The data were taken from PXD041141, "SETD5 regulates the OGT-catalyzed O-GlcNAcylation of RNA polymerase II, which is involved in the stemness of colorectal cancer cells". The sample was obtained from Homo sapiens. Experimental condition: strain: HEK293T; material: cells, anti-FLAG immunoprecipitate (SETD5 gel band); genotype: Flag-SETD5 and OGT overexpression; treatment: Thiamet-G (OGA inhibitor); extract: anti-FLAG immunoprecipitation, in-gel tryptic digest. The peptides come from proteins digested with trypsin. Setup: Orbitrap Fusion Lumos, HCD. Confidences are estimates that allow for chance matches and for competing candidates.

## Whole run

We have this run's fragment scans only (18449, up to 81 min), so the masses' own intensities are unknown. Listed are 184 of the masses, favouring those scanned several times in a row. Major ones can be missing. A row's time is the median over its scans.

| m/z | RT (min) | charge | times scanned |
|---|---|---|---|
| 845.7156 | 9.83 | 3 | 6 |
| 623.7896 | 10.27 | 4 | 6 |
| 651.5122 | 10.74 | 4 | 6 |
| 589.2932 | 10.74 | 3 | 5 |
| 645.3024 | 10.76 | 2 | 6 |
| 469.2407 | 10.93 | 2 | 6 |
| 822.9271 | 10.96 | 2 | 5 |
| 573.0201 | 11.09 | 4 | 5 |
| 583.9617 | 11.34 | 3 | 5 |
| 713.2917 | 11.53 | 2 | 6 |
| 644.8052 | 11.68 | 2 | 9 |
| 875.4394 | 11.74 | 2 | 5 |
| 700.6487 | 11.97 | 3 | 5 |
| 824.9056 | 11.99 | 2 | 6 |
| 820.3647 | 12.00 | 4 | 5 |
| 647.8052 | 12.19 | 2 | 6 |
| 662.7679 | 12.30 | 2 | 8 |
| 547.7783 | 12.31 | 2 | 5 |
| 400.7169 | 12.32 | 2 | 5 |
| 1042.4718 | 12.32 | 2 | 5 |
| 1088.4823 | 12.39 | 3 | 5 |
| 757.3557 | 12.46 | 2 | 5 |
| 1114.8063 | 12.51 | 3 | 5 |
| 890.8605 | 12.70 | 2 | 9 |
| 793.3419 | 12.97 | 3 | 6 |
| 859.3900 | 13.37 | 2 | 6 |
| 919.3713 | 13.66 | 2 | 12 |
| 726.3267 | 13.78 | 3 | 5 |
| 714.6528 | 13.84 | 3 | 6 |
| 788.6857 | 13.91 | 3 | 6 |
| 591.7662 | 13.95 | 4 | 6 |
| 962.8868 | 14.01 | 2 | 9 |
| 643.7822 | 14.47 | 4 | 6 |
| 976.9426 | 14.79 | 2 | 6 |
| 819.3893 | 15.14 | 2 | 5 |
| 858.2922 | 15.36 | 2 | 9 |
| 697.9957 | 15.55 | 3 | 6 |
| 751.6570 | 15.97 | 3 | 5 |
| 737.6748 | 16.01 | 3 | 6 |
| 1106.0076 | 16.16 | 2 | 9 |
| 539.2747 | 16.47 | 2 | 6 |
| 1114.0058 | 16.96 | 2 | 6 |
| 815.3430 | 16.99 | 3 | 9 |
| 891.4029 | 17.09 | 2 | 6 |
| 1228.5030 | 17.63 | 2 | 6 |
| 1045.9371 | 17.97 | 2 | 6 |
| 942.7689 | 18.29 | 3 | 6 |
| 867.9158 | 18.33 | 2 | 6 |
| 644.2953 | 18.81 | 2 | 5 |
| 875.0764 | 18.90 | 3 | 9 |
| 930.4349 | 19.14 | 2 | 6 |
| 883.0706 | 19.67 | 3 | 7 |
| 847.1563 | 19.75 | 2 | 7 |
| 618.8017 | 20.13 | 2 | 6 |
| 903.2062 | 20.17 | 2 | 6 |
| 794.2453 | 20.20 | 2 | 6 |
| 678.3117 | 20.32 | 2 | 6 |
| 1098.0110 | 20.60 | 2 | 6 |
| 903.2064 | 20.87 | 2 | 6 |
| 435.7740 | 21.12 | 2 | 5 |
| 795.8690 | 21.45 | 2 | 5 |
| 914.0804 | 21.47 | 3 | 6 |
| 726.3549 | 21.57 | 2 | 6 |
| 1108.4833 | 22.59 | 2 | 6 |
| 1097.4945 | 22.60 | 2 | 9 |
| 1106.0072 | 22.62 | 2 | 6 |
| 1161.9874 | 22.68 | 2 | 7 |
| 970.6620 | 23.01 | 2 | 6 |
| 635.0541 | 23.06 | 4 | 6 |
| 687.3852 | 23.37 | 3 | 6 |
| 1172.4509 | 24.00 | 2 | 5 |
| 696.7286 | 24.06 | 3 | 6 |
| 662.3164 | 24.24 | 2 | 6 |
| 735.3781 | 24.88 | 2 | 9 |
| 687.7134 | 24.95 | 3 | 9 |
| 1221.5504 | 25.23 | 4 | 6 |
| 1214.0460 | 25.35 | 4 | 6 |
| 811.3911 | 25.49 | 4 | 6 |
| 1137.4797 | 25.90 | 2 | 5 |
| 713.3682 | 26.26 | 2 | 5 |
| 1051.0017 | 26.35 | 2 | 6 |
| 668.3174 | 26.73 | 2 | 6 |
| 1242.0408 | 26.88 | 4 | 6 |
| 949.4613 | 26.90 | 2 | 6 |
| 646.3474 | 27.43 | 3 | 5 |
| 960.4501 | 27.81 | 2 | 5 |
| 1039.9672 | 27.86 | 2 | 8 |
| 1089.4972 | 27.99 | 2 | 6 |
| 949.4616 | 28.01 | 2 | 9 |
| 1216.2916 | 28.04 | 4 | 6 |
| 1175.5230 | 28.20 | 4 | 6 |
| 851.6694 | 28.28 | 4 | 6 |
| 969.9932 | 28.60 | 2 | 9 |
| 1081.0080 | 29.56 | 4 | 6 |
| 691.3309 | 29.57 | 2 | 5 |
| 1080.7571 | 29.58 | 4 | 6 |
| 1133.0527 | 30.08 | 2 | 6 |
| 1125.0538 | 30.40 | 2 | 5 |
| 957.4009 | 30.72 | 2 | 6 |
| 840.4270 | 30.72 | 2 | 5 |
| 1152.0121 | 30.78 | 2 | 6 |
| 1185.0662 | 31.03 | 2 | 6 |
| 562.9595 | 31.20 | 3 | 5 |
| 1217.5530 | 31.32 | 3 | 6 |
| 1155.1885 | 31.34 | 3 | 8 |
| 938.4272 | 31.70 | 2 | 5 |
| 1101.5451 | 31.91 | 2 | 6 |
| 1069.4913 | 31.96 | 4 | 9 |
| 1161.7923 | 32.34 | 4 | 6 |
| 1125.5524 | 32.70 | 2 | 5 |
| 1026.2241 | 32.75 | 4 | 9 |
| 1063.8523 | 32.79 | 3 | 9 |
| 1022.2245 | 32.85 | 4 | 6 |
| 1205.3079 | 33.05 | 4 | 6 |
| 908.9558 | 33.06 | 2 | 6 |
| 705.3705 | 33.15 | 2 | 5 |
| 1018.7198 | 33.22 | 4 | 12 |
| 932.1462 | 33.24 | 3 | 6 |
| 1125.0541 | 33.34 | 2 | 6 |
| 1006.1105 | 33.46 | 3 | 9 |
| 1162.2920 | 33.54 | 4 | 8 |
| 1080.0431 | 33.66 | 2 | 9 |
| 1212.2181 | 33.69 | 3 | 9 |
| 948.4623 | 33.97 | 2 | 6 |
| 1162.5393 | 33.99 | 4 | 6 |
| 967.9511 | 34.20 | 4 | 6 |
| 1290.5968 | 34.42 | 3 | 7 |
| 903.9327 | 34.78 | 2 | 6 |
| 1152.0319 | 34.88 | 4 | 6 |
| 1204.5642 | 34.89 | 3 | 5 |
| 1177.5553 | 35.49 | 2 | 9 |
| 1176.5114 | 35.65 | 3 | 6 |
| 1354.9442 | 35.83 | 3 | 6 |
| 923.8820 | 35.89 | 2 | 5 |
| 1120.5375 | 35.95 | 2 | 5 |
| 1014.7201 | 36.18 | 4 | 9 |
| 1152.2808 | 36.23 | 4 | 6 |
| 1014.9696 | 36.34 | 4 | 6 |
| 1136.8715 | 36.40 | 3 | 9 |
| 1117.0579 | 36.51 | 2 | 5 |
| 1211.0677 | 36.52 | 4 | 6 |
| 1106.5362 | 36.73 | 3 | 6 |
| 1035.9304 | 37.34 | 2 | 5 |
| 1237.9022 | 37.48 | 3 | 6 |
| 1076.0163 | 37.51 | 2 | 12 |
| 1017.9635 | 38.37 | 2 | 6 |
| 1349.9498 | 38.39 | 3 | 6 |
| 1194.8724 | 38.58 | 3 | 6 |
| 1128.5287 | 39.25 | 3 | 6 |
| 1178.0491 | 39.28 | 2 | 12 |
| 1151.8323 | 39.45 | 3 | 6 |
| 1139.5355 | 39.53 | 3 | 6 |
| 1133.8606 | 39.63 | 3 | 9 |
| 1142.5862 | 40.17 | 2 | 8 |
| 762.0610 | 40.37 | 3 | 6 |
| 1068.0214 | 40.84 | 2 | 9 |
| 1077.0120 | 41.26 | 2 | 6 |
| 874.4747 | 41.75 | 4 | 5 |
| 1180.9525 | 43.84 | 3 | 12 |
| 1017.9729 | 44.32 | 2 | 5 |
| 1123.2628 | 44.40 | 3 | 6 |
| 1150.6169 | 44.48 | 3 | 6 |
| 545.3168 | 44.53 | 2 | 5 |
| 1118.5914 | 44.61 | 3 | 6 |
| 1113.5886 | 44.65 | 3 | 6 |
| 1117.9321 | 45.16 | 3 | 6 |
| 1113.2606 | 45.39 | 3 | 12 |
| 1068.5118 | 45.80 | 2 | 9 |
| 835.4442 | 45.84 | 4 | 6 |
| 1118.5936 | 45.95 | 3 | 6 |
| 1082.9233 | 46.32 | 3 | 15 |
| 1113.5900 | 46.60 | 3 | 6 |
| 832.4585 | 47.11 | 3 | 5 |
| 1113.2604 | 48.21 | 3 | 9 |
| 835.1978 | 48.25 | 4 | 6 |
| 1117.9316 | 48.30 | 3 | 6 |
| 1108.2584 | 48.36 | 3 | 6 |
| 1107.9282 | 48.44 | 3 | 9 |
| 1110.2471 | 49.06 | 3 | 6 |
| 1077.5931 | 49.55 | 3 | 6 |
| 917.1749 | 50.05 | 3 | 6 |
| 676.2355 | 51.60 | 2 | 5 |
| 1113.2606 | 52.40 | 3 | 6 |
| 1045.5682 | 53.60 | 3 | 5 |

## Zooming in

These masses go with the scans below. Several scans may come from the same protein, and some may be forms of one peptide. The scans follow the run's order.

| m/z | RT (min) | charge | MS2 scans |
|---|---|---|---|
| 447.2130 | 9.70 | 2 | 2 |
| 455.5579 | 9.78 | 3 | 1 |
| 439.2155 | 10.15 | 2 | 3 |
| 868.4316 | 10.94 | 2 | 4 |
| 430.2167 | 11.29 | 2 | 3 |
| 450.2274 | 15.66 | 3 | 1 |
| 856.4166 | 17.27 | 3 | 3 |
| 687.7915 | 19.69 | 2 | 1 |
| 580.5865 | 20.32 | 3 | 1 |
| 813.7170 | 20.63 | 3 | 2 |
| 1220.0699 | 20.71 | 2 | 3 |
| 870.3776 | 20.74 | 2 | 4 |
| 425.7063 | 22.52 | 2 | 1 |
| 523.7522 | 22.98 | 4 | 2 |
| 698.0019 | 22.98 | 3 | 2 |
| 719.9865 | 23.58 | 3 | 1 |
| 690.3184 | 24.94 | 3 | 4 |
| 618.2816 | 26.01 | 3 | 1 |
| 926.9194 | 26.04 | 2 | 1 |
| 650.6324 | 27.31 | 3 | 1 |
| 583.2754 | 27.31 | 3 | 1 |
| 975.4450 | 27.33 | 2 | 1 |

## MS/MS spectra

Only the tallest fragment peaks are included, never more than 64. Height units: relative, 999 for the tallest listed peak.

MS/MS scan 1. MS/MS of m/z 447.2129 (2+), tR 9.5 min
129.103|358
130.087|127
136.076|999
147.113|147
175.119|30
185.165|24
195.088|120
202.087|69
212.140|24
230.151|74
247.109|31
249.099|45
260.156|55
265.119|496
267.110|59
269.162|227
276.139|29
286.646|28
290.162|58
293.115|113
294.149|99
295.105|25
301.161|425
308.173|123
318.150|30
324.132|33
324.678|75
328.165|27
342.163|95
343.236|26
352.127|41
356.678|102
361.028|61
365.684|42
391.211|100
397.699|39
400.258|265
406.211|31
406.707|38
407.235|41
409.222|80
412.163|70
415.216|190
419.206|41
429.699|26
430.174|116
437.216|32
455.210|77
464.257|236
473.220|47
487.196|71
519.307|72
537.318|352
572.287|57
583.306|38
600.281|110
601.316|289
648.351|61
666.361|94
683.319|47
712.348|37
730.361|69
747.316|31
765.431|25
Possible peptides:
1. YEHGLM(+15.99)K	0.99
Protein: Histone-lysine N-methyltransferase SETD5 (SETD5, Q9C0A6)
Explained peaks: {"129.103": "y1-18", "130.087": "y1-17", "136.076": "imm. Y", "147.113": "y1", "195.088": "HG internal", "230.151": "y2-64", "249.099": "EH-18 internal", "265.119": "a2", "267.110": "EH internal", "269.162": "y5-64(2+)", "276.139": "y2-18", "293.115": "b2", "294.149": "y2", "301.161": "y5(2+)", "308.173": "HGL internal", "318.150": "GLM(+15.99) internal", "324.132": "EHG internal", "343.236": "y3-64", "356.678": "y6-18(2+)", "365.684": "y6(2+)", "400.258": "y4-64", "407.235": "y3", "412.163": "b3-18", "415.216": "precursor-64(2+)", "430.174": "b3", "437.216": "EHGL internal", "455.210": "HGLM(+15.99) internal", "464.257": "y4", "487.196": "b4", "537.318": "y5-64", "572.287": "a5", "600.281": "b5", "601.316": "y5", "666.361": "y6-64", "683.319": "b6-64", "712.348": "y6-18", "730.361": "y6", "747.316": "b6"}

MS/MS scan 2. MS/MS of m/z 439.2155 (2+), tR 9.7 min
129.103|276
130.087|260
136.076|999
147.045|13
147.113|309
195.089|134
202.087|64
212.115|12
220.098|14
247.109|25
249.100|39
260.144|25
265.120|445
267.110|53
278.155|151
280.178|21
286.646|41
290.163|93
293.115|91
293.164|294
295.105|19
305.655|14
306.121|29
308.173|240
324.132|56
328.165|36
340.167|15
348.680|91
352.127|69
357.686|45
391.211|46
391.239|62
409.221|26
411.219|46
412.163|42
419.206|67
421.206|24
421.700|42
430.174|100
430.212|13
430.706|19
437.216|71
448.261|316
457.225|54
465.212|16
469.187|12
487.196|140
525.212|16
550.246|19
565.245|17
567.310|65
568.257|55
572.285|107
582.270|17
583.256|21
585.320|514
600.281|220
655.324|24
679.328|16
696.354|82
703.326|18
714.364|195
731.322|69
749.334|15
Relative to scan 1, the neutral mass is about 15.99 Da lighter. The peaks in common include scan 1's b2, b3, b4, b5 and y1. Moved by the same mass: scan 1's b6 to 731.322, y2 to 278.155, y3 to 391.239, y4 to 448.261, y5 to 585.320.
Possible peptides:
1. YEHGLMK	0.99
Protein: Histone-lysine N-methyltransferase SETD5 (SETD5, Q9C0A6)
Explained peaks: {"129.103": "y1-18", "130.087": "y1-17", "136.076": "imm. Y", "147.113": "y1", "195.089": "HG internal", "249.100": "EH-18 internal", "260.144": "y2-18", "265.120": "a2", "267.110": "EH internal", "278.155": "y2", "293.115": "b2", "293.164": "y5(2+)", "306.121": "EHG-18 internal", "308.173": "HGL internal", "324.132": "EHG internal", "348.680": "y6-18(2+)", "357.686": "y6(2+)", "391.239": "y3", "412.163": "b3-18", "430.174": "b3", "430.212": "precursor-18(2+)", "430.706": "precursor-17(2+)", "437.216": "EHGL internal", "448.261": "y4", "469.187": "b4-18", "487.196": "b4", "572.285": "a5", "582.270": "b5-18", "585.320": "y5", "600.281": "b5", "696.354": "y6-18", "703.326": "a6", "714.364": "y6", "731.322": "b6"}

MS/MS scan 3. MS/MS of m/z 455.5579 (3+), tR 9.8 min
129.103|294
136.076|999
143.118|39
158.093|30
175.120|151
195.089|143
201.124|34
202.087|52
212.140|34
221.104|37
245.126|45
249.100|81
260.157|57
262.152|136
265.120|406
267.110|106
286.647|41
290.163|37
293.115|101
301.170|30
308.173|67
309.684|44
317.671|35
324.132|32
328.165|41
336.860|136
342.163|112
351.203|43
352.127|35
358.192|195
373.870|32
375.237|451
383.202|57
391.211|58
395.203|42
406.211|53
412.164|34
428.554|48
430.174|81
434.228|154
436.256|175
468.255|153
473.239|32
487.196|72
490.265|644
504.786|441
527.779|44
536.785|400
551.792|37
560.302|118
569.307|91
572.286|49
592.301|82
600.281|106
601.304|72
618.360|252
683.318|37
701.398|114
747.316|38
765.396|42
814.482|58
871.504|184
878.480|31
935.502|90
Compared with scan 1, the neutral mass is about 471.24 Da heavier. Shared peaks include scan 1's b2, b3, b4, b5 and b6. Moved by the same mass, divided by the ion's charge: scan 1's y1 to 618.360 (y5 here), y2 to 765.396 (y6 here), y3 to 878.480 (y7 here), y4 to 935.502 (y8 here), y5(2+) to 536.785 (y9(2+) here).
Possible peptides:
1. YEHGLM(+15.99)KDLSR	0.99
Protein: Histone-lysine N-methyltransferase SETD5 (SETD5, Q9C0A6)
Explained peaks: {"136.076": "imm. Y", "158.093": "y1-17", "175.120": "y1", "195.089": "HG internal", "201.124": "LS internal", "245.126": "y2-17", "249.100": "EH-18 internal", "262.152": "y2", "265.120": "a2", "267.110": "EH internal", "293.115": "b2", "301.170": "y5-17(2+)", "308.173": "HGL internal", "309.684": "y5(2+)", "324.132": "EHG internal", "351.203": "y6-64(2+)", "358.192": "y9(3+)", "375.237": "y3", "383.202": "y6(2+)", "412.164": "b3-18", "430.174": "b3", "434.228": "precursor-64(3+)", "436.256": "y8-64(2+)", "468.255": "y8(2+)", "473.239": "y4-17", "487.196": "b4", "490.265": "y4", "504.786": "y9-64(2+)", "527.779": "y9-18(2+)", "536.785": "y9(2+)", "569.307": "y10-64(2+)", "572.286": "a5", "592.301": "y10-18(2+)", "600.281": "b5", "601.304": "y10(2+)", "618.360": "y5", "683.318": "b6-64", "701.398": "y6-64", "747.316": "b6", "765.396": "y6", "814.482": "y7-64", "871.504": "y8-64", "878.480": "y7", "935.502": "y8"}

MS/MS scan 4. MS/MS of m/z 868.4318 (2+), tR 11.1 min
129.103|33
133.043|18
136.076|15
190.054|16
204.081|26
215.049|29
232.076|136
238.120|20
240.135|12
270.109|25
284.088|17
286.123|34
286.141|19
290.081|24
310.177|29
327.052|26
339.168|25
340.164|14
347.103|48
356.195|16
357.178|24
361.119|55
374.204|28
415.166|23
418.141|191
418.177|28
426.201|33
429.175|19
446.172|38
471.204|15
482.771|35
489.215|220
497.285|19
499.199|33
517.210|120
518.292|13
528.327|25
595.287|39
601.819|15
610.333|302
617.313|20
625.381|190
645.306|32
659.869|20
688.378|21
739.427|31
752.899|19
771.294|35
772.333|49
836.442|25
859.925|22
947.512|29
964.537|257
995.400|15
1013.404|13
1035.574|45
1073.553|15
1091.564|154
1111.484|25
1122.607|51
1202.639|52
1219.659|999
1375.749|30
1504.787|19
Possible peptides:
1. AC(+57.02)EGVPSAPQNPPQRK	0.99
Protein: Histone-lysine N-methyltransferase SETD5 (SETD5, Q9C0A6)
Explained peaks: {"129.103": "y1-18", "133.043": "imm. C(cam)", "204.081": "a2", "232.076": "b2", "286.141": "EGV internal", "290.081": "C(+57.02)E internal", "340.164": "PQN internal", "347.103": "C(+57.02)EG internal", "361.119": "b3", "418.141": "b4", "446.172": "C(+57.02)EGV internal", "482.771": "y8(2+)", "489.215": "a5", "499.199": "b5-18", "517.210": "b5", "518.292": "y9(2+)", "528.327": "y4", "595.287": "PSAPQN internal", "601.819": "y11-17(2+)", "610.333": "y11(2+)", "625.381": "y5", "659.869": "y12(2+)", "688.378": "y13(2+)", "739.427": "y6", "752.899": "y14(2+)", "772.333": "b8", "859.925": "precursor-17(2+)", "947.512": "y8-17", "964.537": "y8", "1035.574": "y9", "1111.484": "b11", "1122.607": "y10", "1202.639": "y11-17", "1219.659": "y11", "1375.749": "y13", "1504.787": "y14"}

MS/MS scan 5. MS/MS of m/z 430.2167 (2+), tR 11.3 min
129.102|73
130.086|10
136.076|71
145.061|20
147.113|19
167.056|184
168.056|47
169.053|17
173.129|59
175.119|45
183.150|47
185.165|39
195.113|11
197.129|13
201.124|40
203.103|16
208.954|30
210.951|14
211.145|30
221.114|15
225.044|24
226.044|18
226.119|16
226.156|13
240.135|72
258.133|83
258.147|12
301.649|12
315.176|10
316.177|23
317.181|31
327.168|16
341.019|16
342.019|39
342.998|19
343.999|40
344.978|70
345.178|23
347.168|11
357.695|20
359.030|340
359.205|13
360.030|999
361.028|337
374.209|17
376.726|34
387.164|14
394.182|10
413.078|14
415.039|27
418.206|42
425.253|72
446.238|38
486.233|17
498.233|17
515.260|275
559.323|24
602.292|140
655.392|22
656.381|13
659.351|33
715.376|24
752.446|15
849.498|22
Possible peptides:
1. GSLSPGGER	0.99
Protein: Histone-lysine N-methyltransferase SETD5 (SETD5, Q9C0A6)
Explained peaks: {"145.061": "b2", "175.119": "y1", "240.135": "b3-18", "258.133": "y5(2+)", "258.147": "b3", "301.649": "y6(2+)", "317.181": "a4", "327.168": "b4-18", "345.178": "b4", "418.206": "y4", "498.233": "y5-17", "515.260": "y5", "602.292": "y6", "715.376": "y7"}

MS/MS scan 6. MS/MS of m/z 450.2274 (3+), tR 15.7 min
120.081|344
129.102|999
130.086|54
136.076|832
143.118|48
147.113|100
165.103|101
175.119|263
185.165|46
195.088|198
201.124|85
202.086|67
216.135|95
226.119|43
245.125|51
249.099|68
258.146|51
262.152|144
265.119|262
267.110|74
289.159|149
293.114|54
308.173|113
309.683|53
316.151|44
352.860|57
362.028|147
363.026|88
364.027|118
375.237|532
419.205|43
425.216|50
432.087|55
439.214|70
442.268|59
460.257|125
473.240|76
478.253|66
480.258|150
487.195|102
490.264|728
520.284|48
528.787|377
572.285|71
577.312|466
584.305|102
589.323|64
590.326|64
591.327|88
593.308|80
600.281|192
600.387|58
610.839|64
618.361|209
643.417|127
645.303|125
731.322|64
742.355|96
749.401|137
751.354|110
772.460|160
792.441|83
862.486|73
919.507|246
Compared with scan 3, this peptide measures about 15.99 Da lighter. The peaks in common include scan 3's b4, b5, y1, y2, y3, y4, y5 and y5(2+). Moved by the same mass, divided by the ion's charge: that scan's b6 to 731.322, y6 to 749.401, y7 to 862.486, y8 to 919.507, y8(2+) to 460.257.
Possible peptides:
1. YEHGLMKDLSR	0.99
Protein: Histone-lysine N-methyltransferase SETD5 (SETD5, Q9C0A6)
Explained peaks: {"136.076": "imm. Y", "175.119": "y1", "195.088": "HG internal", "201.124": "LS internal", "245.125": "y2-17", "249.099": "EH-18 internal", "262.152": "y2", "265.119": "a2", "267.110": "EH internal", "293.114": "b2", "308.173": "HGL internal", "309.683": "y5(2+)", "316.151": "DLS internal", "352.860": "y9(3+)", "375.237": "y3", "439.214": "HGLM internal", "460.257": "y8(2+)", "473.240": "y4-17", "487.195": "b4", "490.264": "y4", "528.787": "y9(2+)", "572.285": "a5", "584.305": "y10-18(2+)", "593.308": "y10(2+)", "600.281": "b5", "618.361": "y5", "731.322": "b6", "749.401": "y6", "862.486": "y7", "919.507": "y8"}
Likely co-fragmented peptide: KDVTLSKPSFAR, charge 3, m/z 450.26; its peaks: y4 480.258, y5 577.312, b7 772.460, y7 792.441

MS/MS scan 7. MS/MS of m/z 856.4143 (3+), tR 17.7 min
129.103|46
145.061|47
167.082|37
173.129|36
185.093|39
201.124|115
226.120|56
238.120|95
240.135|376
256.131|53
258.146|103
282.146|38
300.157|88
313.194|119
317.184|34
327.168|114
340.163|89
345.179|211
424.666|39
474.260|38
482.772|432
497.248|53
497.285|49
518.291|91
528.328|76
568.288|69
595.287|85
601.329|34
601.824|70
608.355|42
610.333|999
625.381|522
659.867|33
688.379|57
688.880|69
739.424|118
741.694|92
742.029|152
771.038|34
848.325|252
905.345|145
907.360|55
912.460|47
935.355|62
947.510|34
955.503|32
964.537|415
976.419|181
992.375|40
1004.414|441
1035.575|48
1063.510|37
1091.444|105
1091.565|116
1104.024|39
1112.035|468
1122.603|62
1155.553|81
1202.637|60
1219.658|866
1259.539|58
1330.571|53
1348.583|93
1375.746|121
Relative to scan 4, the neutral mass is about 831.37 Da heavier. Shared peaks include that scan's y9, y9(2+), y10, y11, y11(2+), y12(2+), y13 and y13(2+). Moved by the same mass: that scan's b5 to 1348.583 (b14 here).
Possible peptides:
1. GSLSPGGERAC(+47.98)EGVPSAPQNPPQRK	0.85
Protein: Histone-lysine N-methyltransferase SETD5 (SETD5, Q9C0A6)
Explained peaks: {"129.103": "y1-18", "145.061": "b2", "167.082": "SP-18 internal", "173.129": "SL-28 internal", "185.093": "SP internal", "201.124": "SL internal", "226.120": "PQ internal", "238.120": "PSA-18 internal", "240.135": "b3-18", "256.131": "PSA internal", "258.146": "b3", "313.194": "y5(2+)", "317.184": "a4", "327.168": "b4-18", "340.163": "PQN internal", "345.179": "b4", "474.260": "y8-17(2+)", "482.772": "y8(2+)", "497.248": "PGGER internal", "518.291": "y9(2+)", "528.328": "y4", "568.288": "PGGERA internal", "595.287": "PSAPQN internal", "601.329": "y11-18(2+)", "601.824": "y11-17(2+)", "608.355": "y5-17", "610.333": "y11(2+)", "625.381": "y5", "659.867": "y12(2+)", "688.379": "y13(2+)", "688.880": "y13(2+) M+1", "739.424": "y6", "912.460": "b10", "947.510": "y8-17", "964.537": "y8", "1035.575": "y9", "1063.510": "y20(2+)", "1112.035": "y21(2+)", "1122.603": "y10", "1155.553": "y22(2+)", "1202.637": "y11-17", "1219.658": "y11", "1330.571": "b14-18", "1348.583": "b14", "1375.746": "y13"}

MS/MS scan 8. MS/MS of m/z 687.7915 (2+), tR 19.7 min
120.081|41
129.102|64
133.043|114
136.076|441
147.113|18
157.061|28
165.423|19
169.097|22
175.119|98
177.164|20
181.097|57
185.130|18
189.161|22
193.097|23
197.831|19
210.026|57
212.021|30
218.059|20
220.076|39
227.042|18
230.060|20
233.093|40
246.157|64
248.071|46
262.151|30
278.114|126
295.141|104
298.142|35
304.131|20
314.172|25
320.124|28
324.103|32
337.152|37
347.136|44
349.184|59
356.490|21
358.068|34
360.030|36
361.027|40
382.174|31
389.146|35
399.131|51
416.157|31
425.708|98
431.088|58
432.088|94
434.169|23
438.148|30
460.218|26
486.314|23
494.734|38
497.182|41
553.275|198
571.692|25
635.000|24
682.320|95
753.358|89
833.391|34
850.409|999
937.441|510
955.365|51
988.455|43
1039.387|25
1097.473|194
Possible peptides:
1. GGYC(+57.02)SPAEGFSSR	0.99
Protein: Histone-lysine N-methyltransferase SETD5 (SETD5, Q9C0A6)
Explained peaks: {"120.081": "imm. F", "133.043": "imm. C(cam)", "136.076": "imm. Y", "169.097": "PA internal", "175.119": "y1", "220.076": "C(+57.02)S-28 internal", "230.060": "C(+57.02)S-18 internal", "248.071": "C(+57.02)S internal", "262.151": "y2", "278.114": "b3", "298.142": "PAE internal", "324.103": "YC(+57.02) internal", "349.184": "y3", "425.708": "y8(2+)", "438.148": "b4", "460.218": "y9-18(2+)", "553.275": "y5", "682.320": "y6", "753.358": "y7", "833.391": "y8-17", "850.409": "y8", "937.441": "y9", "1097.473": "y10"}

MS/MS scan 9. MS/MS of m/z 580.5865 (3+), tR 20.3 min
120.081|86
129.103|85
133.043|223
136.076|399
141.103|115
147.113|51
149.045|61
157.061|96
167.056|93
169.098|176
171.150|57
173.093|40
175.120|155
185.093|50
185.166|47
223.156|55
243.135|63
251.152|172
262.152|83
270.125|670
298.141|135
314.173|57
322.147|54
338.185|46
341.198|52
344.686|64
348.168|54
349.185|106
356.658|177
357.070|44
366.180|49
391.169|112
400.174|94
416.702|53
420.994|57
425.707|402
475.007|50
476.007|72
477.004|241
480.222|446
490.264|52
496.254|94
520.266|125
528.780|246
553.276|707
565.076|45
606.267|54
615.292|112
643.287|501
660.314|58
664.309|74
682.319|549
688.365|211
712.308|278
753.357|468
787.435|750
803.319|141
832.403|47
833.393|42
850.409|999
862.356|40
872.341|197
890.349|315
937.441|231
Against scan 8, the neutral mass is about 365.17 Da heavier. Recurring here: that scan's y2, y3, y5, y6, y7, y8, y8(2+) and y9. Shifted by that mass: that scan's b3 to 643.287 (b6 here), b4 to 803.319 (b7 here).
Possible peptides:
1. HLDGGYC(+57.02)SPAEGFSSR	0.99
Protein: Histone-lysine N-methyltransferase SETD5 (SETD5, Q9C0A6)
Explained peaks: {"120.081": "imm. F", "133.043": "imm. C(cam)", "136.076": "imm. Y", "141.103": "PA-28 internal", "169.098": "PA internal", "175.120": "y1", "185.093": "SP internal", "223.156": "a2", "251.152": "b2", "262.152": "y2", "298.141": "PAE internal", "322.147": "b6(2+)", "338.185": "a3", "348.168": "b3-18", "349.185": "y3", "366.180": "b3", "416.702": "y8-18(2+)", "425.707": "y8(2+)", "480.222": "b5", "496.254": "y4", "553.276": "y5", "615.292": "a6", "643.287": "b6", "664.309": "y6-18", "682.319": "y6", "753.357": "y7", "803.319": "b7", "832.403": "y8-18", "850.409": "y8", "862.356": "a8", "872.341": "b8-18", "890.349": "b8", "937.441": "y9"}

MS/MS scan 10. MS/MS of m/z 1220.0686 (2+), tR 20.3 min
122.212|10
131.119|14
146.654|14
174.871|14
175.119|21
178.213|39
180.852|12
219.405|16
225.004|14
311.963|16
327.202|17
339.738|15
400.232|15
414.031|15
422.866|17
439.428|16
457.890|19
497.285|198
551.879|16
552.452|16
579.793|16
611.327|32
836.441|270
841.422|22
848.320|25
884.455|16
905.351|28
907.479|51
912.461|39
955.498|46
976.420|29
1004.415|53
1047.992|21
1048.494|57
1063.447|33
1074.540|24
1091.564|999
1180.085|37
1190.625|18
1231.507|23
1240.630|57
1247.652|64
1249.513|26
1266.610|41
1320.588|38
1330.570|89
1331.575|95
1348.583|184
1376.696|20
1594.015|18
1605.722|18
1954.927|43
Relative to scan 7, the neutral mass is about 128.10 Da lighter. Recurring here: that scan's b10 and b14. Shifted by that mass: that scan's y4 to 400.232 (y3 here), y5 to 497.285 (y4 here), y6 to 611.327 (y5 here), y8 to 836.441 (y7 here), y9 to 907.479 (y8 here).
Possible peptides:
1. GSLSPGGERAC(+47.98)EGVPSAPQNPPQR	0.90
Protein: Histone-lysine N-methyltransferase SETD5 (SETD5, Q9C0A6)
Explained peaks: {"175.119": "y1", "400.232": "y3", "497.285": "y4", "611.327": "y5", "836.441": "y7", "841.422": "b9", "907.479": "y8", "912.461": "b10", "1047.992": "y20(2+)", "1063.447": "b11", "1074.540": "y10-17", "1091.564": "y10", "1190.625": "y11", "1231.507": "b13-18", "1247.652": "y12", "1249.513": "b13", "1320.588": "a14", "1330.570": "b14-18", "1331.575": "b14-17", "1348.583": "b14", "1376.696": "y13"}

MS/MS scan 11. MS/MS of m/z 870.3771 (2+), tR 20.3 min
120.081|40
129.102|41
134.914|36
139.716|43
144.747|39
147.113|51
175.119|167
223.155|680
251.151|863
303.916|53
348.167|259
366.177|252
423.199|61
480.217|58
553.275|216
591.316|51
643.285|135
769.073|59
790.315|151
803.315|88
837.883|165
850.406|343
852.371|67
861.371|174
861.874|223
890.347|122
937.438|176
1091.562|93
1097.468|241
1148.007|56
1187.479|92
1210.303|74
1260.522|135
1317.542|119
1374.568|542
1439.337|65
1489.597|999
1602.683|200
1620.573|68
The same neutral mass as scan 9, in a different charge state and at about the same time. The peaks in common include that scan's b5, b6, b7, b8, y1, y5, y8 and y9.
Possible peptides:
1. HLDGGYC(+57.02)SPAEGFSSR	0.99
Protein: Histone-lysine N-methyltransferase SETD5 (SETD5, Q9C0A6)
Explained peaks: {"120.081": "imm. F", "175.119": "y1", "223.155": "a2", "251.151": "b2", "348.167": "b3-18", "366.177": "b3", "423.199": "b4", "480.217": "b5", "553.275": "y5", "643.285": "b6", "803.315": "b7", "850.406": "y8", "861.371": "precursor-18(2+)", "861.874": "precursor-18(2+) M+1", "890.347": "b8", "937.438": "y9", "1097.468": "y10", "1187.479": "b11", "1260.522": "y11", "1317.542": "y12", "1374.568": "y13", "1489.597": "y14", "1602.683": "y15"}

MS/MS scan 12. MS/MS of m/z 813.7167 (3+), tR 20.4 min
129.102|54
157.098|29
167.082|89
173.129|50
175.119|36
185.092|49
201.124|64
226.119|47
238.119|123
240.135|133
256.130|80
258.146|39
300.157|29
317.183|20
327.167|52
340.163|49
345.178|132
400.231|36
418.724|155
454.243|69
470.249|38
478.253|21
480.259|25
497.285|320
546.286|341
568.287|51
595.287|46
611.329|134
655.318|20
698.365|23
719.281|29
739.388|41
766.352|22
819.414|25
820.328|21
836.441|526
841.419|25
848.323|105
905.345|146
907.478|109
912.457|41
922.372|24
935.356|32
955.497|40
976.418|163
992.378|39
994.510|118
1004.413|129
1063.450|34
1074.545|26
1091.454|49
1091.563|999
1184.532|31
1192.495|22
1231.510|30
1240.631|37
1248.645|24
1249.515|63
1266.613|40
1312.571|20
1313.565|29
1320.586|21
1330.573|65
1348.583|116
The same neutral mass as scan 10, in a different charge state and at about the same time. Shared peaks include scan 10's b14, y1, y3, y4, y5, y7, y8 and y10.
Possible peptides:
1. GSLSPGGERAC(+47.98)EGVPSAPQNPPQR	0.90
Protein: Histone-lysine N-methyltransferase SETD5 (SETD5, Q9C0A6)
Explained peaks: {"129.102": "GV-28 internal", "157.098": "GV internal", "167.082": "SP-18 internal", "173.129": "SL-28 internal", "175.119": "y1", "185.092": "SP internal", "201.124": "SL internal", "226.119": "PQ internal", "238.119": "PSA-18 internal", "240.135": "b3-18", "256.130": "PSA internal", "258.146": "b3", "317.183": "a4", "327.167": "b4-18", "340.163": "PQN internal", "345.178": "b4", "400.231": "y3", "418.724": "y7(2+)", "454.243": "y8(2+)", "480.259": "y4-17", "497.285": "y4", "546.286": "y10(2+)", "568.287": "PGGERA internal", "595.287": "PSAPQN internal", "611.329": "y5", "739.388": "y6", "819.414": "y7-17", "836.441": "y7", "841.419": "b9", "907.478": "y8", "912.457": "b10", "994.510": "y9", "1063.450": "b11", "1074.545": "y10-17", "1091.563": "y10", "1192.495": "b12", "1231.510": "b13-18", "1249.515": "b13", "1320.586": "a14", "1330.573": "b14-18", "1348.583": "b14"}

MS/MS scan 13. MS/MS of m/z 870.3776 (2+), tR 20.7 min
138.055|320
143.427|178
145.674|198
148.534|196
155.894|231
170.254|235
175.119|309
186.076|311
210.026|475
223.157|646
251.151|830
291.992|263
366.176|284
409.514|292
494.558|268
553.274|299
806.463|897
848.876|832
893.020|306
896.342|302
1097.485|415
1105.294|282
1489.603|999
Same precursor as scan 11 and at about the same time. Shared peaks include scan 11's b2, b3, y1, y5 and y14.
Possible peptides:
1. HLDGGYC(+57.02)SPAEGFSSR	0.90
Protein: Histone-lysine N-methyltransferase SETD5 (SETD5, Q9C0A6)
Explained peaks: {"175.119": "y1", "223.157": "a2", "251.151": "b2", "366.176": "b3", "553.274": "y5", "1489.603": "y14"}

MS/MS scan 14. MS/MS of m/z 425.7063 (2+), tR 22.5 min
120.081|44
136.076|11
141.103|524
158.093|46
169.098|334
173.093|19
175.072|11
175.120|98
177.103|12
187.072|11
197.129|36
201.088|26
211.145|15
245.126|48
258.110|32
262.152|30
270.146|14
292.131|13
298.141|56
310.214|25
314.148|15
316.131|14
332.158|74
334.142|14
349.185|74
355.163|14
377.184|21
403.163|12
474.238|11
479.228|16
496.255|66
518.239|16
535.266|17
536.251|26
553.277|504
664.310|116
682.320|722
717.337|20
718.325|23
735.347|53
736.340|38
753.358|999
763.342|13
Relative to scan 8, this peptide measures about 524.17 Da lighter. Shared peaks include scan 8's y1, y2, y3, y5, y6 and y7.
Possible peptides:
1. PAEGFSSR	0.99
Protein: Histone-lysine N-methyltransferase SETD5 (SETD5, Q9C0A6)
Explained peaks: {"120.081": "imm. F", "141.103": "a2", "158.093": "y1-17", "169.098": "b2", "173.093": "AE-28 internal", "175.072": "SS internal", "175.120": "y1", "187.072": "EG internal", "201.088": "AE internal", "245.126": "y2-17", "258.110": "AEG internal", "262.152": "y2", "270.146": "a3", "292.131": "GFS internal", "298.141": "b3", "316.131": "EGF-18 internal", "332.158": "y3-17", "334.142": "EGF internal", "349.185": "y3", "355.163": "b4", "377.184": "y7(2+)", "479.228": "y4-17", "496.255": "y4", "535.266": "y5-18", "536.251": "y5-17", "553.277": "y5", "664.310": "y6-18", "682.320": "y6", "735.347": "y7-18", "753.358": "y7"}

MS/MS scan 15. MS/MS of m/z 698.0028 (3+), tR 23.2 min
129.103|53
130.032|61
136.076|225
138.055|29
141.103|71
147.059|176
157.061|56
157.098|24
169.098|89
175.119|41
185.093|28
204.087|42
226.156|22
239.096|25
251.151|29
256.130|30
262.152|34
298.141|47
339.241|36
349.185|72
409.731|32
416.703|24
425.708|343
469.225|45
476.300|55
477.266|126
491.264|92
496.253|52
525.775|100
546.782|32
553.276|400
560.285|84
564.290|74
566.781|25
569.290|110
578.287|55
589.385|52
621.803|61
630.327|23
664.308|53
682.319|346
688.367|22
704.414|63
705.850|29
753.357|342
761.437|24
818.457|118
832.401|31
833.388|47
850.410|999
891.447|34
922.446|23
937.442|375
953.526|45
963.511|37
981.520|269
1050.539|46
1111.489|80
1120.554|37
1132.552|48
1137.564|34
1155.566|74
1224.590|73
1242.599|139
Relative to scan 11, the neutral mass is about 352.25 Da heavier. Shared peaks include scan 11's y1, y5, y8 and y9. Moved by the same mass: scan 11's b7 to 1155.566 (b10 here), b8 to 1242.599 (b11 here).
Possible peptides:
1. KPLHLDGGYC(+71.04)SPAEGFSSR	0.90
Protein: Histone-lysine N-methyltransferase SETD5 (SETD5, Q9C0A6)
Explained peaks: {"136.076": "imm. Y", "141.103": "PA-28 internal", "157.098": "SP-28 internal", "169.098": "PA internal", "175.119": "y1", "185.093": "SP internal", "226.156": "b2", "251.151": "LH internal", "256.130": "SPA internal", "262.152": "y2", "298.141": "PAE internal", "339.241": "b3", "349.185": "y3", "409.731": "b8(2+)", "416.703": "y8-18(2+)", "425.708": "y8(2+)", "469.225": "y9(2+)", "476.300": "b4", "491.264": "b9(2+)", "496.253": "y4", "553.276": "y5", "578.287": "b10(2+)", "589.385": "b5", "621.803": "b11(2+)", "664.308": "y6-18", "682.319": "y6", "704.414": "b6", "705.850": "b13(2+)", "753.357": "y7", "761.437": "b7", "818.457": "b8", "832.401": "y8-18", "833.388": "y8-17", "850.410": "y8", "937.442": "y9", "953.526": "a9", "963.511": "b9-18", "981.520": "b9", "1111.489": "y10", "1137.564": "b10-18", "1155.566": "b10", "1224.590": "b11-18", "1242.599": "b11"}

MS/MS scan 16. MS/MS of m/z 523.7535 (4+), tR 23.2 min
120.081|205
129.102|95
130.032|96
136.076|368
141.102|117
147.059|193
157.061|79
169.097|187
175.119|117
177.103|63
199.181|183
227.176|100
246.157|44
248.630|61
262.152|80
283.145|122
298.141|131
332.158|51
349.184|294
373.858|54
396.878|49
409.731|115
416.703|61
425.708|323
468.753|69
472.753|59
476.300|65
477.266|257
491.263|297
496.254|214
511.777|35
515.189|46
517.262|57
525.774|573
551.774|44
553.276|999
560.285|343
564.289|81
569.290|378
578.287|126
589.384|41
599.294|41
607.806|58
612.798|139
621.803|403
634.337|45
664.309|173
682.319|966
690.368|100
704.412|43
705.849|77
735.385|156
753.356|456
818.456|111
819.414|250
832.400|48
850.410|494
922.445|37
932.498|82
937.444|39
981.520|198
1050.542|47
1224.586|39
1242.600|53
Same neutral mass as scan 15, at another charge and at about the same time. The peaks in common include scan 15's y3, y4, y5, y6, y7, y8, y8(2+) and y9.
Possible peptides:
1. KPLHLDGGYC(+71.04)SPAEGFSSR	0.90
Protein: Histone-lysine N-methyltransferase SETD5 (SETD5, Q9C0A6)
Explained peaks: {"120.081": "imm. F", "136.076": "imm. Y", "141.102": "PA-28 internal", "169.097": "PA internal", "175.119": "y1", "248.630": "y4(2+)", "262.152": "y2", "298.141": "PAE internal", "332.158": "y3-17", "349.184": "y3", "409.731": "b8(2+)", "416.703": "y8-18(2+)", "425.708": "y8(2+)", "476.300": "b4", "491.263": "b9(2+)", "496.254": "y4", "553.276": "y5", "578.287": "b10(2+)", "589.384": "b5", "612.798": "b11-18(2+)", "621.803": "b11(2+)", "664.309": "y6-18", "682.319": "y6", "704.412": "b6", "705.849": "b13(2+)", "753.356": "y7", "818.456": "b8", "832.400": "y8-18", "850.410": "y8", "937.444": "y9", "981.520": "b9", "1224.586": "b11-18", "1242.600": "b11"}

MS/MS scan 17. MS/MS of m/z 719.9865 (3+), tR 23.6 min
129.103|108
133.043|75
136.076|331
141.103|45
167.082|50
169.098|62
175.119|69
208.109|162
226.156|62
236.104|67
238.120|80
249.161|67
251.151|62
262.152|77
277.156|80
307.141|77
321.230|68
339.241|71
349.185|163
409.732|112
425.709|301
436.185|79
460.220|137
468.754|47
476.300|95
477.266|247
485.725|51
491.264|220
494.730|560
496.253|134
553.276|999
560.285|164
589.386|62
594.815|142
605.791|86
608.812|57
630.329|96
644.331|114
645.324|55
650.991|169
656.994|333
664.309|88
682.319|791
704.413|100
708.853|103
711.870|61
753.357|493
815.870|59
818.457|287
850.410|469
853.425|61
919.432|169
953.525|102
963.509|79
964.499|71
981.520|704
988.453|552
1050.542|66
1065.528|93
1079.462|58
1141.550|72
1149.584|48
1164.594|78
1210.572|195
Against scan 15, the neutral mass is about 65.95 Da heavier. The peaks in common include that scan's y2, y3, y4, y5, y6, y7, y8 and y8(2+).
Possible peptides:
1. KPLHLDGGYC(+57.02)S(+79.97)PAEGFSSR	0.99
Protein: Histone-lysine N-methyltransferase SETD5 (SETD5, Q9C0A6)
Explained peaks: {"133.043": "imm. C(cam)", "136.076": "imm. Y", "141.103": "PA-28 internal", "169.098": "PA internal", "175.119": "y1", "226.156": "b2", "251.151": "LH internal", "262.152": "y2", "321.230": "b3-18", "339.241": "b3", "349.185": "y3", "409.732": "b8(2+)", "425.709": "y8(2+)", "460.220": "y9-98(2+)", "476.300": "b4", "491.264": "b9(2+)", "496.253": "y4", "553.276": "y5", "589.386": "b5", "605.791": "b11-98(2+)", "664.309": "y6-18", "682.319": "y6", "704.413": "b6", "753.357": "y7", "818.457": "b8", "850.410": "y8", "919.432": "y9-98", "953.525": "a9", "963.509": "b9-18", "964.499": "b9-17", "981.520": "b9", "1079.462": "y10-98", "1141.550": "b10", "1210.572": "b11-98"}

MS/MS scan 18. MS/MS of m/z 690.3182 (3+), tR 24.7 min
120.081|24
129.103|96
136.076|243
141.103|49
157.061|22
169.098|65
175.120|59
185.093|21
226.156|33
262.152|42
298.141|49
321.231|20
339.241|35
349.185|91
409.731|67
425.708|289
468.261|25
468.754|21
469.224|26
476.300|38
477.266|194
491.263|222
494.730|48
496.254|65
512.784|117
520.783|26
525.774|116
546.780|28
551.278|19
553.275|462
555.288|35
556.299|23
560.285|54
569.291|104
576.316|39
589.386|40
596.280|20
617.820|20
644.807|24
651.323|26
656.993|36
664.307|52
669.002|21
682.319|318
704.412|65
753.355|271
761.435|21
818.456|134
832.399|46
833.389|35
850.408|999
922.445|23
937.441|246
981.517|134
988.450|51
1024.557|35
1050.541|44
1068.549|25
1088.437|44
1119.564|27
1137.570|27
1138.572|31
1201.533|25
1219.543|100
Relative to scan 16, the neutral mass is about 23.05 Da lighter. Recurring here: that scan's y3, y4, y5, y6, y7, y8, y8(2+) and y9. Moved by the same mass: that scan's b11 to 1219.543.
Possible peptides:
1. KPLHLDGGYC(+47.98)SPAEGFSSR	0.90
Protein: Histone-lysine N-methyltransferase SETD5 (SETD5, Q9C0A6)
Explained peaks: {"120.081": "imm. F", "136.076": "imm. Y", "141.103": "PA-28 internal", "169.098": "PA internal", "175.120": "y1", "185.093": "SP internal", "226.156": "b2", "262.152": "y2", "298.141": "PAE internal", "321.231": "b3-18", "339.241": "b3", "349.185": "y3", "409.731": "b8(2+)", "425.708": "y8(2+)", "469.224": "y9(2+)", "476.300": "b4", "491.263": "b9(2+)", "496.254": "y4", "553.275": "y5", "576.316": "PLHLD internal", "589.386": "b5", "664.307": "y6-18", "682.319": "y6", "704.412": "b6", "753.355": "y7", "761.435": "b7", "818.456": "b8", "832.399": "y8-18", "833.389": "y8-17", "850.408": "y8", "937.441": "y9", "981.517": "b9", "1088.437": "y10", "1201.533": "b11-18", "1219.543": "b11"}

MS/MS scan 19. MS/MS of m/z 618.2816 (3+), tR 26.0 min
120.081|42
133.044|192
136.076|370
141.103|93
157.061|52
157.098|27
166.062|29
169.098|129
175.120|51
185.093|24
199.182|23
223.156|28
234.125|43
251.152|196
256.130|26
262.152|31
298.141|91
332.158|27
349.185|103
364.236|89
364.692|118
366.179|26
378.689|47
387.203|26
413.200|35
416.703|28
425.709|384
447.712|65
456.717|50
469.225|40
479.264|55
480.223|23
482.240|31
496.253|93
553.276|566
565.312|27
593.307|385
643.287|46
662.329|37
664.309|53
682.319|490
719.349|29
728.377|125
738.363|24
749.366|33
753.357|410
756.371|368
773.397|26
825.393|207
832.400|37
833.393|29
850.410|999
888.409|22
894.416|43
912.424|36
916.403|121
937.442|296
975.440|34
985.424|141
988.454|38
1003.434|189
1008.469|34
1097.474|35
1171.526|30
Against scan 13, the neutral mass is about 113.08 Da heavier. The peaks in common include scan 13's y1 and y5. Shifted by that mass: that scan's b2 to 364.236 (b3 here), b3 to 479.264 (b4 here).
Possible peptides:
1. LHLDGGYC(+57.02)SPAEGFSSR	0.99
Protein: Histone-lysine N-methyltransferase SETD5 (SETD5, Q9C0A6)
Explained peaks: {"120.081": "imm. F", "133.044": "imm. C(cam)", "136.076": "imm. Y", "141.103": "PA-28 internal", "157.098": "SP-28 internal", "169.098": "PA internal", "175.120": "y1", "185.093": "SP internal", "223.156": "a2", "251.152": "b2", "256.130": "SPA internal", "262.152": "y2", "298.141": "PAE internal", "332.158": "y3-17", "349.185": "y3", "364.236": "b3", "366.179": "HLD internal", "378.689": "b7(2+)", "416.703": "y8-18(2+)", "425.709": "y8(2+)", "469.225": "y9(2+)", "479.264": "b4", "496.253": "y4", "553.276": "y5", "565.312": "a6", "593.307": "b6", "664.309": "y6-18", "682.319": "y6", "728.377": "a7", "738.363": "b7-18", "753.357": "y7", "756.371": "b7", "832.400": "y8-18", "850.410": "y8", "888.409": "a8", "916.403": "b8", "937.442": "y9", "975.440": "a9", "985.424": "b9-18", "1003.434": "b9", "1097.474": "y10", "1171.526": "b11"}

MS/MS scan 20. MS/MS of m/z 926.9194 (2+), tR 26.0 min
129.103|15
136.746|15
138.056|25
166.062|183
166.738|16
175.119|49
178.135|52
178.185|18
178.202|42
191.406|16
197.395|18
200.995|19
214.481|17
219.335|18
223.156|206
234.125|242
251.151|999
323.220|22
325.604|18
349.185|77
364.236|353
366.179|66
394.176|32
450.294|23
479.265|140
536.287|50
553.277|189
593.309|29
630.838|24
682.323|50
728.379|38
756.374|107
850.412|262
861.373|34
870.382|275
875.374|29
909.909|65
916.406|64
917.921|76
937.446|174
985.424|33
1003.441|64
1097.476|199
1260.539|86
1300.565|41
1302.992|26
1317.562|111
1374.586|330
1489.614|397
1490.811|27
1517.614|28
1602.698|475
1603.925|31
Same neutral mass as scan 19, at another charge and at about the same time. Recurring here: that scan's b9, y1, y3, y5, y6, y8, y9 and y10.
Possible peptides:
1. LHLDGGYC(+57.02)SPAEGFSSR	0.99
Protein: Histone-lysine N-methyltransferase SETD5 (SETD5, Q9C0A6)
Explained peaks: {"175.119": "y1", "223.156": "a2", "251.151": "b2", "349.185": "y3", "364.236": "b3", "366.179": "HLD internal", "479.265": "b4", "536.287": "b5", "553.277": "y5", "593.309": "b6", "682.323": "y6", "728.379": "a7", "756.374": "b7", "850.412": "y8", "861.373": "y16-18(2+)", "870.382": "y16(2+)", "916.406": "b8", "917.921": "precursor-18(2+)", "937.446": "y9", "985.424": "b9-18", "1003.441": "b9", "1097.476": "y10", "1260.539": "y11", "1300.565": "b12", "1317.562": "y12", "1374.586": "y13", "1489.614": "y14", "1602.698": "y15"}

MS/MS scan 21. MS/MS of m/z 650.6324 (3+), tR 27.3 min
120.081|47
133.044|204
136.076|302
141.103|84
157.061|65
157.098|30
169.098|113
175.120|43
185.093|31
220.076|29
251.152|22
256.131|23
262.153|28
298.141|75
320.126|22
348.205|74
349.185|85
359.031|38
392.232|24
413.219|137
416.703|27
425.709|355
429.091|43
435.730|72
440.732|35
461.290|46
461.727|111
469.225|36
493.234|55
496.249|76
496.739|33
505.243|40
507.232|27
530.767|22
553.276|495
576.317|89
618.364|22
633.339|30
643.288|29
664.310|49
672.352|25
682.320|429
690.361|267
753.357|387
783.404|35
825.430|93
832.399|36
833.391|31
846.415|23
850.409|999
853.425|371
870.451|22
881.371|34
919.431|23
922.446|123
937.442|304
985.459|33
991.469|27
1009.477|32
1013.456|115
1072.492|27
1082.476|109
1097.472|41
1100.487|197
Relative to scan 20, this peptide measures about 97.05 Da heavier. Recurring here: that scan's y1, y3, y5, y6, y8, y9 and y10. Shifted by that mass: scan 20's b2 to 348.205 (b3 here), b3 to 461.290 (b4 here), b4 to 576.317 (b5 here), b5 to 633.339 (b6 here), b6 to 690.361 (b7 here).
Possible peptides:
1. PLHLDGGYC(+57.02)SPAEGFSSR	0.99
Protein: Histone-lysine N-methyltransferase SETD5 (SETD5, Q9C0A6)
Explained peaks: {"120.081": "imm. F", "133.044": "imm. C(cam)", "136.076": "imm. Y", "141.103": "PA-28 internal", "157.098": "SP-28 internal", "169.098": "PA internal", "175.120": "y1", "185.093": "SP internal", "251.152": "LH internal", "256.131": "SPA internal", "262.153": "y2", "298.141": "PAE internal", "348.205": "b3", "349.185": "y3", "416.703": "y8-18(2+)", "425.709": "y8(2+)", "461.290": "b4", "469.225": "y9(2+)", "507.232": "b9(2+)", "553.276": "y5", "576.317": "b5", "633.339": "b6", "664.310": "y6-18", "672.352": "b7-18", "682.320": "y6", "690.361": "b7", "753.357": "y7", "825.430": "a8", "832.399": "y8-18", "833.391": "y8-17", "850.409": "y8", "853.425": "b8", "919.431": "y9-18", "937.442": "y9", "985.459": "a9", "1013.456": "b9", "1072.492": "a10", "1082.476": "b10-18", "1097.472": "y10", "1100.487": "b10"}

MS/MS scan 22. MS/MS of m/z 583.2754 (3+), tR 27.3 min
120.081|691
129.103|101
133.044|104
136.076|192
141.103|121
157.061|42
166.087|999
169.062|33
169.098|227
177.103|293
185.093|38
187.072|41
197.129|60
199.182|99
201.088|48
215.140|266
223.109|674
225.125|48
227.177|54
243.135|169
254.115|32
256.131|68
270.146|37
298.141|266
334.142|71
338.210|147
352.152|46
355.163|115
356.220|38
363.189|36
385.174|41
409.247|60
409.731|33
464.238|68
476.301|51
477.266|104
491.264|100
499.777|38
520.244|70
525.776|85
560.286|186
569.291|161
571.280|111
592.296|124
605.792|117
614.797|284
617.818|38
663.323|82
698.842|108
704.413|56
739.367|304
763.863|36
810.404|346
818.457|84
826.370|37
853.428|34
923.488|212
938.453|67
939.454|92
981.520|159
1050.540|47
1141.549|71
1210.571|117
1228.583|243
Compared with scan 18, this peptide measures about 321.13 Da lighter. The peaks in common include that scan's b4, b6, b8, b8(2+), b9 and b9(2+).
Possible peptides:
1. KPLHLDGGYC(+57.02)SPAEGF	0.99
Protein: Histone-lysine N-methyltransferase SETD5 (SETD5, Q9C0A6)
Explained peaks: {"120.081": "imm. F", "133.044": "imm. C(cam)", "136.076": "imm. Y", "141.103": "PA-28 internal", "166.087": "y1", "169.062": "EG-18 internal", "169.098": "PA internal", "185.093": "SP internal", "187.072": "EG internal", "201.088": "AE internal", "223.109": "y2", "256.131": "SPA internal", "298.141": "PAE internal", "334.142": "y3-18", "352.152": "y3", "355.163": "PAEG internal", "385.174": "SPAE internal", "409.731": "b8(2+)", "476.301": "b4", "491.264": "b9(2+)", "520.244": "y5", "571.280": "b10(2+)", "605.792": "b11-18(2+)", "614.797": "b11(2+)", "663.323": "b12(2+)", "698.842": "b13(2+)", "704.413": "b6", "818.457": "b8", "981.520": "b9", "1141.549": "b10", "1210.571": "b11-18", "1228.583": "b11"}

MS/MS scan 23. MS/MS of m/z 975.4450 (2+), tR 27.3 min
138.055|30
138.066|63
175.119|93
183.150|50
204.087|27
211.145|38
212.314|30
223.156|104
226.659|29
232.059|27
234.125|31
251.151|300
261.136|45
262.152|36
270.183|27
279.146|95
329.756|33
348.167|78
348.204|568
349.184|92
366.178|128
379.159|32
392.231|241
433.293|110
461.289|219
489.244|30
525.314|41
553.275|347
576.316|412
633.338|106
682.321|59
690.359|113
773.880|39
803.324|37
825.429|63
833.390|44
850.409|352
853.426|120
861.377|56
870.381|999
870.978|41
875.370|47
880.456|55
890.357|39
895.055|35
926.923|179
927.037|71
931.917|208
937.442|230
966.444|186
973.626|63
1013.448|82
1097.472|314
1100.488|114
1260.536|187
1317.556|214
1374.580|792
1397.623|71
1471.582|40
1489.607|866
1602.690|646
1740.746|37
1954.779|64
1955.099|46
Same neutral mass as scan 21, in a different charge state and at about the same time. Recurring here: that scan's y1, y2, y3, y5, y6, y8, y9 and y10.
Possible peptides:
1. PLHLDGGYC(+57.02)SPAEGFSSR	0.99
Protein: Histone-lysine N-methyltransferase SETD5 (SETD5, Q9C0A6)
Explained peaks: {"175.119": "y1", "183.150": "a2", "211.145": "b2", "223.156": "LH-28 internal", "251.151": "LH internal", "262.152": "y2", "348.204": "b3", "349.184": "y3", "366.178": "HLD internal", "433.293": "a4", "461.289": "b4", "553.275": "y5", "576.316": "b5", "633.338": "b6", "682.321": "y6", "690.359": "b7", "825.429": "a8", "833.390": "y8-17", "850.409": "y8", "853.426": "b8", "861.377": "y16-18(2+)", "870.381": "y16(2+)", "926.923": "y17(2+)", "937.442": "y9", "966.444": "precursor-18(2+)", "1013.448": "b9", "1097.472": "y10", "1100.488": "b10", "1260.536": "y11", "1317.556": "y12", "1374.580": "y13", "1397.623": "b13", "1489.607": "y14", "1602.690": "y15"}

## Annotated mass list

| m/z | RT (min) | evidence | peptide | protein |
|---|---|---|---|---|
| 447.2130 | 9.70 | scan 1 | YEHGLM(+15.99)K | SETD5 |
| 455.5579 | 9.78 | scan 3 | YEHGLM(+15.99)KDLSR | SETD5 |
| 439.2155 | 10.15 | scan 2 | YEHGLMK | SETD5 |
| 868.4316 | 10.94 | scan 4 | AC(+57.02)EGVPSAPQNPPQRK | SETD5 |
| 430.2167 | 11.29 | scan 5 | GSLSPGGER | SETD5 |
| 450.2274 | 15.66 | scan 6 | YEHGLMKDLSR | SETD5 |
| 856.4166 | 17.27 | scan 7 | GSLSPGGERAC(+47.98)EGVPSAPQNPPQRK | SETD5 |
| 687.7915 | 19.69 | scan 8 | GGYC(+57.02)SPAEGFSSR | SETD5 |
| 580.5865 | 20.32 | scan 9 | HLDGGYC(+57.02)SPAEGFSSR | SETD5 |
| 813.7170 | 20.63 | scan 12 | GSLSPGGERAC(+47.98)EGVPSAPQNPPQR | SETD5 |
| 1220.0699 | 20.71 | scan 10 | GSLSPGGERAC(+47.98)EGVPSAPQNPPQR | SETD5 |
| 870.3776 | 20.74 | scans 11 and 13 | HLDGGYC(+57.02)SPAEGFSSR | SETD5 |
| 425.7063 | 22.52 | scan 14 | PAEGFSSR | SETD5 |
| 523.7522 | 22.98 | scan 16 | KPLHLDGGYC(+71.04)SPAEGFSSR | SETD5 |
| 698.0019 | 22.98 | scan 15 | KPLHLDGGYC(+71.04)SPAEGFSSR | SETD5 |
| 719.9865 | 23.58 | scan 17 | KPLHLDGGYC(+57.02)S(+79.97)PAEGFSSR | SETD5 |
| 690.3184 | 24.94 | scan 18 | KPLHLDGGYC(+47.98)SPAEGFSSR | SETD5 |
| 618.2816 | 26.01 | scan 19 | LHLDGGYC(+57.02)SPAEGFSSR | SETD5 |
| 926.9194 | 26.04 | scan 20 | LHLDGGYC(+57.02)SPAEGFSSR | SETD5 |
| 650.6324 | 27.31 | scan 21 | PLHLDGGYC(+57.02)SPAEGFSSR | SETD5 |
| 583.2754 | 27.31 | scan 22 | KPLHLDGGYC(+57.02)SPAEGF | SETD5 |
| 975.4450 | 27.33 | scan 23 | PLHLDGGYC(+57.02)SPAEGFSSR | SETD5 |

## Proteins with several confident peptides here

- Scans 1, 2, 3, 4, 5, 6, 7, 8, 9, 10, 11, 12, 13, 14, 15, 16, 17, 18, 19, 20, 21, 22 and 23: 13 peptides of Histone-lysine N-methyltransferase SETD5 (SETD5, Q9C0A6). These scans cover residues 1010-1064 of its 1442 residues.